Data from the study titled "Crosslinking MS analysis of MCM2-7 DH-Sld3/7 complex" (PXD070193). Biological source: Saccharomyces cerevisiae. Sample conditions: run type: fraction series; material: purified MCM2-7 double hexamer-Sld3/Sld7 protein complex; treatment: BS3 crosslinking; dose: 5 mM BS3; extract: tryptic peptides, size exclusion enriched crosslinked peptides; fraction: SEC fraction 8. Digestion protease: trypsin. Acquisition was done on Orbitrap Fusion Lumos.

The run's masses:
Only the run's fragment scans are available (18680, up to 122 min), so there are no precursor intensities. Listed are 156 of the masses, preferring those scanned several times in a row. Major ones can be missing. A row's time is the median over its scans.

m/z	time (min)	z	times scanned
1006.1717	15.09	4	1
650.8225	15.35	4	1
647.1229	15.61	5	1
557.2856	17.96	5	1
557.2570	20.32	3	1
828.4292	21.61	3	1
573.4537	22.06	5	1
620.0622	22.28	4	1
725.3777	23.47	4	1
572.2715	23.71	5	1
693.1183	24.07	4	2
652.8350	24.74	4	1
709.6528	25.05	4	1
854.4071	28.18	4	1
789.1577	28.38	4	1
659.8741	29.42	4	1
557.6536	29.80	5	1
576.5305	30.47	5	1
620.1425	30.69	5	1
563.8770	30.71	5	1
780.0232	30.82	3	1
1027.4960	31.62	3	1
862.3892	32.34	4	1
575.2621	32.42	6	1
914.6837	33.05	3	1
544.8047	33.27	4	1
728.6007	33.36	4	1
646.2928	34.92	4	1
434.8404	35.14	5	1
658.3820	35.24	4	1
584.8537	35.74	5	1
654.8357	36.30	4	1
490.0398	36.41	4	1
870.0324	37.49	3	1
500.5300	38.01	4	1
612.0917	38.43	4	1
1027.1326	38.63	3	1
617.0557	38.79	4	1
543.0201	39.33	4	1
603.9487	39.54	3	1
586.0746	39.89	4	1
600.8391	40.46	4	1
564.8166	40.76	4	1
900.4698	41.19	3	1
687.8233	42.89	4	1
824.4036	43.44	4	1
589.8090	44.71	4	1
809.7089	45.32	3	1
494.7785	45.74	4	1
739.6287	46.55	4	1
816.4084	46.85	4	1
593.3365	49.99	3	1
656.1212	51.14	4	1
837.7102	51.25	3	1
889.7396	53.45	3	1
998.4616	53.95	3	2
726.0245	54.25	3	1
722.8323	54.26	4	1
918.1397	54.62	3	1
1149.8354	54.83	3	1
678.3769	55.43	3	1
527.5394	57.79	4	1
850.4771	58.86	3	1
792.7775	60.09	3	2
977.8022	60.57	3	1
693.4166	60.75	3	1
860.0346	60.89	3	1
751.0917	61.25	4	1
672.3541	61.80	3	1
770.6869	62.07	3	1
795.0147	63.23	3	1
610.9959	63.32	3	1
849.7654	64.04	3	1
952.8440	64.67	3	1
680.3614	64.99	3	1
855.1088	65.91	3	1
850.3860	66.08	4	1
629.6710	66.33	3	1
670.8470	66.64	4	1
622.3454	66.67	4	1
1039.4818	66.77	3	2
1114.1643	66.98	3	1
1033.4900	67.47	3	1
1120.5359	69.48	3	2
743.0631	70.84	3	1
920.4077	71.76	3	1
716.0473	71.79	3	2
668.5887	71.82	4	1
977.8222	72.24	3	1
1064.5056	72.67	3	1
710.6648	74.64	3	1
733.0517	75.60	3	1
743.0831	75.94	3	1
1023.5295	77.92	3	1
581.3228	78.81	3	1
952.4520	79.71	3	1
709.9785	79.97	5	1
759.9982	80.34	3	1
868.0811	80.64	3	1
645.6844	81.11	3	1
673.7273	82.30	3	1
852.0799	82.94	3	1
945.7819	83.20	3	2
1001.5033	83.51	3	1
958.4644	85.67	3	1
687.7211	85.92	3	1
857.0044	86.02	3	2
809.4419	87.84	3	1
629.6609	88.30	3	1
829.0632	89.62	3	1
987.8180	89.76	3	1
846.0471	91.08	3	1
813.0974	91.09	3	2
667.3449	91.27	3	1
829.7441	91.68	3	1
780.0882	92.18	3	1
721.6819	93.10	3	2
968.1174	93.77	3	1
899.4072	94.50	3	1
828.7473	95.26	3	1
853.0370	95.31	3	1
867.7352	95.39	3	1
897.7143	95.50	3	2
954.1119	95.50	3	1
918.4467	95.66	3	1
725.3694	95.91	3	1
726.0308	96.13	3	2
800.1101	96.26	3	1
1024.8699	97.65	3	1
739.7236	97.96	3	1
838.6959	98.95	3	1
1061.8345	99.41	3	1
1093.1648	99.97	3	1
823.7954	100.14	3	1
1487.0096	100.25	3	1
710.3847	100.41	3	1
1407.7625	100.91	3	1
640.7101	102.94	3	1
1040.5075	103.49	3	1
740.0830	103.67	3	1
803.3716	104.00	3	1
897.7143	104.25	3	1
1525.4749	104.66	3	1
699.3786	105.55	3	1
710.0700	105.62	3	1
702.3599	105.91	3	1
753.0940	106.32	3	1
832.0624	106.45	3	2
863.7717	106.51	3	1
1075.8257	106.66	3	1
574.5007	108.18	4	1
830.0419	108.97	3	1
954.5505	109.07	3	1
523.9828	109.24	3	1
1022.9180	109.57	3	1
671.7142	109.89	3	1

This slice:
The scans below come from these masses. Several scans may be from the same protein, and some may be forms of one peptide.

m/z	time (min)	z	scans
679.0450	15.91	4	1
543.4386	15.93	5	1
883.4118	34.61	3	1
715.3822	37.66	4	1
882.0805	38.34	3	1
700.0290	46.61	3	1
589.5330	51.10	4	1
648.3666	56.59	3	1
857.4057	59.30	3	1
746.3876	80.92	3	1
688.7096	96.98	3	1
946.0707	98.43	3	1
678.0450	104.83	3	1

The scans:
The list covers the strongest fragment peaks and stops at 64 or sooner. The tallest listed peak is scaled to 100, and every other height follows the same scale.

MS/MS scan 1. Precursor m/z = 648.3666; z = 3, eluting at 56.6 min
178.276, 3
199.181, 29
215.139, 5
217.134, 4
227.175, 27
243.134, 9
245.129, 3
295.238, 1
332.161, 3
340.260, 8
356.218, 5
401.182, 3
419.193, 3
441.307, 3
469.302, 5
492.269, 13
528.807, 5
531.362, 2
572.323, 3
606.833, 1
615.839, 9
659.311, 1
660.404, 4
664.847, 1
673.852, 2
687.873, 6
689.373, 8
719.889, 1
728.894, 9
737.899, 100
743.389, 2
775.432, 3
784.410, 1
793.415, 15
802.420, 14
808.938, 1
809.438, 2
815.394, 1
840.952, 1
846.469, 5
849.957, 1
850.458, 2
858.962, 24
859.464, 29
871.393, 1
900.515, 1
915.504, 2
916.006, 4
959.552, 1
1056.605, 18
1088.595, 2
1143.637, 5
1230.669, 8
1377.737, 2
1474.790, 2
Likeliest peptide: LLLEPRAPPAPRAPDAMK (85%)
Matched peaks:
y13+ 1377.74
y13++ 689.37
y14+ 1474.79
y14++ 737.90
y15++ 802.42
y16++ 858.96
y17++ 915.50
b2+ 227.18
b3+ 340.26
b4+ 469.30
y3-NH3+ 332.16
y14-H2O++ 728.89
y15-H2O++ 793.42
y16-H2O++ 849.96
a2+ 199.18
a4+ 441.31
LE-CO internal 215.14
LE internal 243.13
LLE internal 356.22
y16-H2O++ 13C 850.46
y16++ 13C 859.46
y17++ 13C 916.01

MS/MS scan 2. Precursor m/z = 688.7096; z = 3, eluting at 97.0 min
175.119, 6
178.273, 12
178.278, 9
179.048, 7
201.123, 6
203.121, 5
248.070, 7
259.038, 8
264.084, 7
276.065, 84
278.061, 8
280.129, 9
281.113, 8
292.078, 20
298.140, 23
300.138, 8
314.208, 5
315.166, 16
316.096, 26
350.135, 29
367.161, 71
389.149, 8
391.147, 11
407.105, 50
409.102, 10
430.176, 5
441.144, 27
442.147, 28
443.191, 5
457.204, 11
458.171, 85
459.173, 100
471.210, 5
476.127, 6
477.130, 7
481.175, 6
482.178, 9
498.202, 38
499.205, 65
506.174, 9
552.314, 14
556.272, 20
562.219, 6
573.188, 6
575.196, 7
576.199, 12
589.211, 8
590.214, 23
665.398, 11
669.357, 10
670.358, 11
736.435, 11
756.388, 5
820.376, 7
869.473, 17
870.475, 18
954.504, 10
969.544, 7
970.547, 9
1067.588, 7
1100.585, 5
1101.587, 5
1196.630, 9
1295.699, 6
Likeliest peptide: LNTLNNVVELW[+31.9898]ALTYLR (40%)
Protein: Origin recognition complex subunit 1 (ORC1, P54784), if the peptide is right
Matched peaks:
y1+ 175.12
y4+ 552.31
y5+ 665.40
y6+ 736.44
y7+ 954.50
y8+ 1067.59
y9+ 1196.63
y10+ 1295.70
b6+ 670.36

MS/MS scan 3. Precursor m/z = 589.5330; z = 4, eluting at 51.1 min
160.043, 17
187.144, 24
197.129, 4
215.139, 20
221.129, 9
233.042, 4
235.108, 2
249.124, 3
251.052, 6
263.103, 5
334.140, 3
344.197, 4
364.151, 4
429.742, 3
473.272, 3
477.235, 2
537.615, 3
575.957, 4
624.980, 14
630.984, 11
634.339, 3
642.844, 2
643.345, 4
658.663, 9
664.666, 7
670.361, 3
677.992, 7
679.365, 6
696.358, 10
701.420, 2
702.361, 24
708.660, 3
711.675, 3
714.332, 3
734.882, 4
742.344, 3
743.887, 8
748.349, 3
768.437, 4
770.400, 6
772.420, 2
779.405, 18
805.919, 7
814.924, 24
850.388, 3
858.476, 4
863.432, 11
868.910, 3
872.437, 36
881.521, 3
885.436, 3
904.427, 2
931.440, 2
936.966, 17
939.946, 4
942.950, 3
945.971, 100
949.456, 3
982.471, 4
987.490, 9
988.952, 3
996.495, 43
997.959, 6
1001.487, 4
Likeliest peptide: not identified

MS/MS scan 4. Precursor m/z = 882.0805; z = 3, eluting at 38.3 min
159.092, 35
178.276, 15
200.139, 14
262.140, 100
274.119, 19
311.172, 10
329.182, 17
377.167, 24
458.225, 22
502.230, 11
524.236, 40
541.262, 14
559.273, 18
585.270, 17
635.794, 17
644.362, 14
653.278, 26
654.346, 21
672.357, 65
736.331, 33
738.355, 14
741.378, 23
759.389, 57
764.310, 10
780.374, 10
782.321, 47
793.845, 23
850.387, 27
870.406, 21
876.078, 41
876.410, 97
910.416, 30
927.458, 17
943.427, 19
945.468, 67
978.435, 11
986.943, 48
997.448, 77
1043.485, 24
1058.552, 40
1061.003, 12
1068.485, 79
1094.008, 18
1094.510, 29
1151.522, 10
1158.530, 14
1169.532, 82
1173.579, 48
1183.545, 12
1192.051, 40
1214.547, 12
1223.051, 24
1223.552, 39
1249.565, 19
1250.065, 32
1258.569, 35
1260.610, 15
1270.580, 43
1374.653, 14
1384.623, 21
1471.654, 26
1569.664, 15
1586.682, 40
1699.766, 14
Likeliest peptide: KAEETISWLDSNTTASKEEFDDK (99%)
Protein: Heat shock protein SSA1 (SSA1, P10591)
Matched peaks:
y2+ 262.14
y3+ 377.17
y4+ 524.24
y5+ 653.28
y6+ 782.32
y7+ 910.42
y8+ 997.45
y9+ 1068.49
y10+ 1169.53
y10++ 585.27
y11+ 1270.58
y11++ 635.79
y12+ 1384.62
y13+ 1471.65
y13++ 736.33
y14+ 1586.68
y14++ 793.85
y15+ 1699.77
y15++ 850.39
y16++ 943.43
y17++ 986.94
y18++ 1043.49
y19++ 1094.01
y20++ 1158.53
y21++ 1223.05
y22++ 1258.57
b2+ 200.14
b3+ 329.18
b4+ 458.23
b5+ 559.27
b6+ 672.36
b7+ 759.39
b8+ 945.47
b9+ 1058.55
b10+ 1173.58
b11+ 1260.61
b12+ 1374.65
b13++ 738.36
b19++ 1061.00
b21++ 1192.05
b22++ 1249.57
y6-H2O+ 764.31
y10-H2O+ 1151.52
y14-NH3+ 1569.66
y17-NH3++ 978.44
y21-NH3++ 1214.55
y22-NH3++ 1250.07
b3-H2O+ 311.17
b5-H2O+ 541.26
b6-H2O+ 654.35
b7-H2O+ 741.38
b8-H2O+ 927.46
b21-NH3++ 1183.55
a6+ 644.36
parent-H2O+++ 876.08
parent-NH3+++ 876.41
SW internal 274.12
SWLD internal 502.23
W immonium 159.09
y19++ 13C 1094.51
y21++ 13C 1223.55

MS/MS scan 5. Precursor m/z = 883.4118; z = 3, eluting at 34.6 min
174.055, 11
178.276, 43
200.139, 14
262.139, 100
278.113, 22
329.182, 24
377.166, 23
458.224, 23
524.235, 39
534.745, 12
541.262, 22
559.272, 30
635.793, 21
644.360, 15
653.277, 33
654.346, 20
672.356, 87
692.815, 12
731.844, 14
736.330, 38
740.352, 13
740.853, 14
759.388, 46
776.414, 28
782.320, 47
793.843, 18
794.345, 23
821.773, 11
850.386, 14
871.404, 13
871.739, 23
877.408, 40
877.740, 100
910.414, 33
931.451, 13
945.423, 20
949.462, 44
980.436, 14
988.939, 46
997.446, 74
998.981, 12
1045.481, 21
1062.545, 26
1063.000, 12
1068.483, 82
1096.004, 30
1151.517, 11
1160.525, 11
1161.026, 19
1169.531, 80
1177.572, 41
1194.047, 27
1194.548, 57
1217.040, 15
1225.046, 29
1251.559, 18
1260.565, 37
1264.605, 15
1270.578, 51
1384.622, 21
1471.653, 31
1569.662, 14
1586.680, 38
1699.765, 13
Relative to scan 4, the neutral mass is about 3.99 Da heavier. Recurring here: that scan's y11++, y12+, y13+, y13++, y14+, y14++, y15+ and y15++. Shifted by that mass, divided by the ion's charge: that scan's b8+ to 949.46, b9+ to 1062.55, b10+ to 1177.57, b11+ to 1264.61, b13++ to 740.35.
Likeliest peptide: KAEETISW[+3.9949]LDSNTTASKEEFDDK (90%)
Protein: Heat shock protein SSA1 (SSA1, P10591)
Matched peaks:
y2+ 262.14
y3+ 377.17
y4+ 524.24
y5+ 653.28
y6+ 782.32
y7+ 910.41
y8+ 997.45
y9+ 1068.48
y9++ 534.75
y10+ 1169.53
y11+ 1270.58
y11++ 635.79
y12+ 1384.62
y12++ 692.82
y13+ 1471.65
y13++ 736.33
y14+ 1586.68
y14++ 793.84
y15+ 1699.77
y15++ 850.39
y16++ 945.42
y17++ 988.94
y18++ 1045.48
y19++ 1096.00
y20++ 1160.53
y21++ 1225.05
y22++ 1260.57
b2+ 200.14
b3+ 329.18
b4+ 458.22
b5+ 559.27
b6+ 672.36
b7+ 759.39
b8+ 949.46
b9+ 1062.55
b10+ 1177.57
b11+ 1264.61
b13++ 740.35
b19++ 1063.00
b21++ 1194.05
b22++ 1251.56
y10-H2O+ 1151.52
y14-NH3+ 1569.66
b5-H2O+ 541.26
b6-H2O+ 654.35
b8-H2O+ 931.45
b13-NH3++ 731.84
a6+ 644.36
parent-H2O+++ 877.41
parent-NH3+++ 877.74
SW[+3.9949] internal 278.11
b13++ 13C 740.85
y14++ 13C 794.35
y20++ 13C 1161.03
b21++ 13C 1194.55

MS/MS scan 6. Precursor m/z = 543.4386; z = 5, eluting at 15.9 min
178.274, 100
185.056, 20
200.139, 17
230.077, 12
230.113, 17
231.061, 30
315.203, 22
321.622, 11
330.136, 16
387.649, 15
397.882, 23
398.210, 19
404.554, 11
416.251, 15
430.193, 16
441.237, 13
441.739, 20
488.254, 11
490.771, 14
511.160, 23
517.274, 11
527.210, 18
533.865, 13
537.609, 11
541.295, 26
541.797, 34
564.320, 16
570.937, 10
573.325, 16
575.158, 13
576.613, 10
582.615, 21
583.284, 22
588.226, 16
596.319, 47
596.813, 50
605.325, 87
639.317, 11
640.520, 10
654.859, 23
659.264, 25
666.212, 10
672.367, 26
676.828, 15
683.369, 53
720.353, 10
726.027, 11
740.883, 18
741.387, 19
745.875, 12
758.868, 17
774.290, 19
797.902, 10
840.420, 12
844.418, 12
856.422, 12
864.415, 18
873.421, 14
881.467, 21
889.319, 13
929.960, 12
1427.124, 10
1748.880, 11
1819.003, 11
Likeliest peptide: AKDDNDDDDDNDGVQTVHITHVM[+15.9949]K (99%)
Protein: Origin recognition complex subunit 1 (ORC1, P54784)
Matched peaks:
y7+ 881.47
y7++ 441.24
y8++ 490.77
y9++ 541.30
y10++ 605.33
y11++ 654.86
y12++ 683.37
y13++ 740.88
y14++ 797.90
b2+ 200.14
b4+ 430.19
b6+ 659.26
b6++ 330.14
b7+ 774.29
b7++ 387.65
b8+ 889.32
y10-CH4SO++ 573.33
y10-H2O++ 596.32
y10-NH3++ 596.81
b5-NH3+ 527.21
b6-NH3++ 321.62
b12-NH3++ 666.21
DN internal 230.08
QT internal 230.11
DD internal 231.06
y9++ 13C 541.80
y13++ 13C 741.39

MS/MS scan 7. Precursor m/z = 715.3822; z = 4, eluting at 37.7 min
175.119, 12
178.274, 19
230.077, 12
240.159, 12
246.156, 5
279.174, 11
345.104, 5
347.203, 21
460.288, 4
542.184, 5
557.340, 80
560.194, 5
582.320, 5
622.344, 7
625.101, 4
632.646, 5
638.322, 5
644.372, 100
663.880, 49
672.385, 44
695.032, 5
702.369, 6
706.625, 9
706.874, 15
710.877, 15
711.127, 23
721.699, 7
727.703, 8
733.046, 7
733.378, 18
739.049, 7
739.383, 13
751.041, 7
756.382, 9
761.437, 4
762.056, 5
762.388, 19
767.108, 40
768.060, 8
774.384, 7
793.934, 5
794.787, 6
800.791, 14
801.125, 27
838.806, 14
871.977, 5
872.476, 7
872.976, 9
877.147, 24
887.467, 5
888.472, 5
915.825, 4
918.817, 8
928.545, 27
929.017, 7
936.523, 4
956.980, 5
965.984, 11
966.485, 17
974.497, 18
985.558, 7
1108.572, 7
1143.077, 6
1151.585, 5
Likeliest peptide: no peptide assigned

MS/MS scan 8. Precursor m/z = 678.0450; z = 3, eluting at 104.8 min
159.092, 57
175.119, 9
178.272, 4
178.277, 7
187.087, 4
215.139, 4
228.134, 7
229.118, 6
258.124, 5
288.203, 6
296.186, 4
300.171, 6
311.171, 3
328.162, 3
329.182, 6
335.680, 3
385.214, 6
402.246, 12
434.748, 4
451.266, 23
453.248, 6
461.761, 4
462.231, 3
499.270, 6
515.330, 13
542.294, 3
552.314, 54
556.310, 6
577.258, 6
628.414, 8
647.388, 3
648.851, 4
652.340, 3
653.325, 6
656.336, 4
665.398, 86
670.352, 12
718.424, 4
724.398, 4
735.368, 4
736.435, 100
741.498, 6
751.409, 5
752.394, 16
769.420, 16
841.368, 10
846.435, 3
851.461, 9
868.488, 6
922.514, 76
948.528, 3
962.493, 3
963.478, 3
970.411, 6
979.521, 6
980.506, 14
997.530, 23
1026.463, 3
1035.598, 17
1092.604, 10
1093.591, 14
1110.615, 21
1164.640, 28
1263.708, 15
Likeliest peptide: LNTLNNVVELWALTYLR (99%)
Protein: Origin recognition complex subunit 1 (ORC1, P54784)
Matched peaks:
y1+ 175.12
y2+ 288.20
y3+ 451.27
y4+ 552.31
y5+ 665.40
y6+ 736.44
y7+ 922.51
y7++ 461.76
y8+ 1035.60
y9+ 1164.64
y10+ 1263.71
b2+ 228.13
b3+ 329.18
b5+ 556.31
b6+ 670.35
b7+ 769.42
b8+ 868.49
b9+ 997.53
b10+ 1110.62
y5-H2O+ 647.39
y6-H2O+ 718.42
y7-NH3++ 453.25
b3-H2O+ 311.17
b6-H2O+ 652.34
b6-NH3+ 653.33
b7-H2O+ 751.41
b7-NH3+ 752.39
b8-NH3+ 851.46
b9-H2O+ 979.52
b9-NH3+ 980.51
b10-H2O+ 1092.60
b10-NH3+ 1093.59
TL internal 215.14
VE internal 229.12
WA internal 258.12
LW internal 300.17
NNV internal 328.16
W immonium 159.09

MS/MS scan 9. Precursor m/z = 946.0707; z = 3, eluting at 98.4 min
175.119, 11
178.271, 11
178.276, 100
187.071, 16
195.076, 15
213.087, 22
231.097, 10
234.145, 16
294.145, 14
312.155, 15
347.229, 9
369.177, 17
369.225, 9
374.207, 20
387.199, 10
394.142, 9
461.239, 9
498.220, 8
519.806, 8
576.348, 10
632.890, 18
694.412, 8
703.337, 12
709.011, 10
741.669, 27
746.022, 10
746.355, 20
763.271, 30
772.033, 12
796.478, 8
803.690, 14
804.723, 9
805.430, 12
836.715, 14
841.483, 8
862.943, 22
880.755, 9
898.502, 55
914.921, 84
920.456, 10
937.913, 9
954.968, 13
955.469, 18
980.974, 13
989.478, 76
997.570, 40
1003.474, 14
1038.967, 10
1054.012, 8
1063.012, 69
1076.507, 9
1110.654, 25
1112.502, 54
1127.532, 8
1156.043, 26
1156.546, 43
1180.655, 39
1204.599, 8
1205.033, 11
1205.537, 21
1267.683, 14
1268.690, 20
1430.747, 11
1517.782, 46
Likeliest peptide: ETVGEFS[+79.9663]S[+79.9663]DDDDDILLELGTRPPR (99%)
Protein: DNA damage checkpoint protein LCD1 (LCD1, Q04377)
Matched peaks:
y1+ 175.12
y3+ 369.23
y7+ 796.48
y9++ 519.81
y10++ 576.35
y11++ 632.89
y14++ 805.43
y15++ 862.94
y16++ 920.46
b2+ 231.10
y17-H3PO4++ 954.97
y21-H3PO4++ 1205.03
b2-H2O+ 213.09
b3-H2O+ 312.16
b4-H2O+ 369.18
b5-H2O+ 498.22
y17-H3PO4++ 13C 955.47
y21-H3PO4++ 13C 1205.54

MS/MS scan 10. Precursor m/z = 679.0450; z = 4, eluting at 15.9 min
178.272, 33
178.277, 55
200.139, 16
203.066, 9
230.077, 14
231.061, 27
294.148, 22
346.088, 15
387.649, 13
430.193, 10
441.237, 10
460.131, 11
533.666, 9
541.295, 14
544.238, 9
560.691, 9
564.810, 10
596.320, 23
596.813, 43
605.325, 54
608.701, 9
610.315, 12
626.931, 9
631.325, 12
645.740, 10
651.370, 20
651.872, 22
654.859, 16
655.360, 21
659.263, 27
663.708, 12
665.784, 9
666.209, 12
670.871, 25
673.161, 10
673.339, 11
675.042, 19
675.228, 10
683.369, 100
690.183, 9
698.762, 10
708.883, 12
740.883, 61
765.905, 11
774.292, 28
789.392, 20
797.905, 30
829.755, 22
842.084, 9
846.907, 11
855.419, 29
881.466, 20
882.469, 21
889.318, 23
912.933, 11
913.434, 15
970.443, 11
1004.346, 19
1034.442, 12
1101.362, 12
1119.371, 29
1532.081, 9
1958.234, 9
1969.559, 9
Same neutral mass as scan 6, at another charge and at about the same time. The peaks in common include scan 6's y7+, y7++, y9++, y10++, y11++, y12++, y13++ and y14++.
Likeliest peptide: AKDDNDDDDDNDGVQTVHITHVM[+15.9949]K (99%)
Protein: Origin recognition complex subunit 1 (ORC1, P54784)
Matched peaks:
y2+ 294.15
y5+ 631.33
y7+ 881.47
y7++ 441.24
y9++ 541.30
y10++ 605.33
y11++ 654.86
y12++ 683.37
y13++ 740.88
y14++ 797.91
y15++ 855.42
y16++ 912.93
y17++ 970.44
b2+ 200.14
b4+ 430.19
b5+ 544.24
b6+ 659.26
b7+ 774.29
b7++ 387.65
b8+ 889.32
b9+ 1004.35
b10+ 1119.37
y10-H2O++ 596.32
y10-NH3++ 596.81
y12-CH4SO++ 651.37
y13-CH4SO++ 708.88
y14-CH4SO++ 765.91
y14-NH3++ 789.39
y15-NH3++ 846.91
b10-H2O+ 1101.36
b11-NH3++ 608.70
b12-NH3++ 666.21
DD-CO internal 203.07
DN internal 230.08
DD internal 231.06
DDD internal 346.09
DDND internal 460.13
y12-CH4SO++ 13C 651.87
y11++ 13C 655.36
y7+ 13C 882.47
y16++ 13C 913.43

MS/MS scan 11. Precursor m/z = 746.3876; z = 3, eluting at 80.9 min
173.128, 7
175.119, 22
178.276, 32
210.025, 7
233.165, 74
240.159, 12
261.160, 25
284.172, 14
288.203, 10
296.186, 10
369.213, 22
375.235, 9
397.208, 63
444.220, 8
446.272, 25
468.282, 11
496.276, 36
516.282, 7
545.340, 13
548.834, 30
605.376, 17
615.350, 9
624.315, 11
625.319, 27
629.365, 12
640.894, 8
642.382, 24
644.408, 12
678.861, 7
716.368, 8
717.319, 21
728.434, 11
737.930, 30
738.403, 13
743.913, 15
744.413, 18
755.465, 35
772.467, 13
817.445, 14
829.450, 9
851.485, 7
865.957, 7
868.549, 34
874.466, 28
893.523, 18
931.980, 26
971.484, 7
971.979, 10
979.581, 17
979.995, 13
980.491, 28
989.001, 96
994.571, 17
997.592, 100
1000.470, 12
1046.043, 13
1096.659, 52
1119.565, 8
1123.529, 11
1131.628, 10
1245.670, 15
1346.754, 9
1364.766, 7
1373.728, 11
Likeliest peptide: FLNDNFLQNHTFPFTILR (99%)
Protein: Serine/threonine-protein phosphatase 4 regulatory subunit 2 (PSY4, P38193)
Matched peaks:
y1+ 175.12
y2+ 288.20
y7+ 893.52
y8+ 994.57
y9+ 1131.63
y10+ 1245.67
y11+ 1373.73
y12++ 743.91
y13++ 817.45
y14++ 874.47
y15++ 931.98
y16++ 989.00
b2+ 261.16
y11-NH3++ 678.86
y14-NH3++ 865.96
y16-H2O++ 980.00
y16-NH3++ 980.49
a2+ 233.17
y12++ 13C 744.41

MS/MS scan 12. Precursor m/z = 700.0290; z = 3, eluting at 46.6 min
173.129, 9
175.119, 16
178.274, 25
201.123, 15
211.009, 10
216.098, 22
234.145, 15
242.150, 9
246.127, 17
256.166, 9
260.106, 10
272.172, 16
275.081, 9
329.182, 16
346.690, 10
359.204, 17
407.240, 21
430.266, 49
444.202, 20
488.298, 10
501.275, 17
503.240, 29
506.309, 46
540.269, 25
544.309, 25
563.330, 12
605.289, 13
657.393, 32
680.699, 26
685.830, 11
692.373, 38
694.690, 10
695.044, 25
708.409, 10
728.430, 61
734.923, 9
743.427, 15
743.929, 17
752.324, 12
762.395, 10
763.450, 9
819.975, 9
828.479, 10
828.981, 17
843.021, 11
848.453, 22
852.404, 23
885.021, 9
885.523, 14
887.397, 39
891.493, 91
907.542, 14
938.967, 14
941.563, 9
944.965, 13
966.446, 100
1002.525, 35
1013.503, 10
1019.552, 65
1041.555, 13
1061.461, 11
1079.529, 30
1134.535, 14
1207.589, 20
Likeliest peptide: HLGVVGEC[+57.0215]NIQYALNPVSK (99%)
Protein: Multifunctional protein URA2 (URA2, P07259)
Matched peaks:
y2+ 234.15
y4+ 430.27
y5+ 544.31
y6+ 657.39
y7+ 728.43
y8+ 891.49
y9+ 1019.55
b4+ 407.24
b5+ 506.31
b6+ 563.33
b7+ 692.37
b7++ 346.69
b8+ 852.40
b9+ 966.45
b10+ 1079.53
b10++ 540.27
b11+ 1207.59
b12++ 685.83
y9-NH3+ 1002.53
y9-H2O++ 501.28
b5-H2O+ 488.30
IQ internal 242.15
GVV internal 256.17
C[+57.0215]N internal 275.08

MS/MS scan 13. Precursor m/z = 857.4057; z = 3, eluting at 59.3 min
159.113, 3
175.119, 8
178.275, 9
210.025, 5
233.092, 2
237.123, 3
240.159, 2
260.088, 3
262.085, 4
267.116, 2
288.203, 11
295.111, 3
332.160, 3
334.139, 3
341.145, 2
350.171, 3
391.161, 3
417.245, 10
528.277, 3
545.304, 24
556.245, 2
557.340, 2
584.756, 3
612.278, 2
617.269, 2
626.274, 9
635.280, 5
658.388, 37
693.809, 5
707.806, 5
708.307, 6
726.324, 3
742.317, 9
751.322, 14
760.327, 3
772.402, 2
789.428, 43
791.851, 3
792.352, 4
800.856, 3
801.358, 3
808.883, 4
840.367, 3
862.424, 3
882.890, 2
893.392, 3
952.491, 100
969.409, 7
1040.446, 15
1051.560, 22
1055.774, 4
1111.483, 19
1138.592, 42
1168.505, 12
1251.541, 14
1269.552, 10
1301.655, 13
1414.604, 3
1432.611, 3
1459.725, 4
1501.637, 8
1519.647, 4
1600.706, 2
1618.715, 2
Likeliest peptide: GDSVVMHNEAAGTYSVYMIQELR (99%)
Protein: Origin recognition complex subunit 1 (ORC1, P54784)
Matched peaks:
y1+ 175.12
y2+ 288.20
y3+ 417.25
y4+ 545.30
y5+ 658.39
y6+ 789.43
y7+ 952.49
y8+ 1051.56
y9+ 1138.59
y10+ 1301.66
y12+ 1459.73
b3+ 260.09
b7+ 726.32
b8+ 840.37
b9+ 969.41
b10+ 1040.45
b11+ 1111.48
b11++ 556.25
b12+ 1168.51
b12++ 584.76
b13+ 1269.55
b13++ 635.28
b14+ 1432.61
b15+ 1519.65
b15++ 760.33
b16+ 1618.72
y4-NH3+ 528.28
y6-NH3+ 772.40
b4-H2O+ 341.15
b7-H2O+ 708.31
b13-H2O+ 1251.54
b13-H2O++ 626.27
b14-H2O+ 1414.60
b14-H2O++ 707.81
b15-H2O+ 1501.64
b15-H2O++ 751.32
b16-H2O+ 1600.71
b16-H2O++ 800.86
YM-CO internal 267.12
YM internal 295.11
YSV-H2O internal 332.16
YSV internal 350.17
b16-H2O++ 13C 801.36

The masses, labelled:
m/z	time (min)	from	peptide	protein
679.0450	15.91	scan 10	AKDDNDDDDDNDGVQTVHITHVM[+15.9949]K	ORC1
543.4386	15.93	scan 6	AKDDNDDDDDNDGVQTVHITHVM[+15.9949]K	ORC1
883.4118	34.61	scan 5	KAEETISW[+3.9949]LDSNTTASKEEFDDK	SSA1
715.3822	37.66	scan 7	unlabelled	-
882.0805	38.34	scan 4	KAEETISWLDSNTTASKEEFDDK	SSA1
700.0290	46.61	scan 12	HLGVVGEC[+57.0215]NIQYALNPVSK	URA2
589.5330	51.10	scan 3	unlabelled	-
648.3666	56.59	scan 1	LLLEPRAPPAPRAPDAMK	-
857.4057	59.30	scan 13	GDSVVMHNEAAGTYSVYMIQELR	ORC1
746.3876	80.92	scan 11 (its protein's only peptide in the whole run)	FLNDNFLQNHTFPFTILR	PSY4 (rests on one peptide)
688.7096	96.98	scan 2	LNTLNNVVELW[+31.9898]ALTYLR (only a guess)	ORC1, if the peptide is right
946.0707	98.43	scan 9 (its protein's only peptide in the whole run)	ETVGEFS[+79.9663]S[+79.9663]DDDDDILLELGTRPPR	LCD1 (rests on one peptide)
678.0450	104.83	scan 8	LNTLNNVVELWALTYLR	ORC1

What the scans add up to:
- Scans 6, 8, 10 and 13: 3 peptides of Origin recognition complex subunit 1 (ORC1, P54784). These scans cover residues 53-92 and 757-780 of its 914 residues. Scan 2 may belong here too.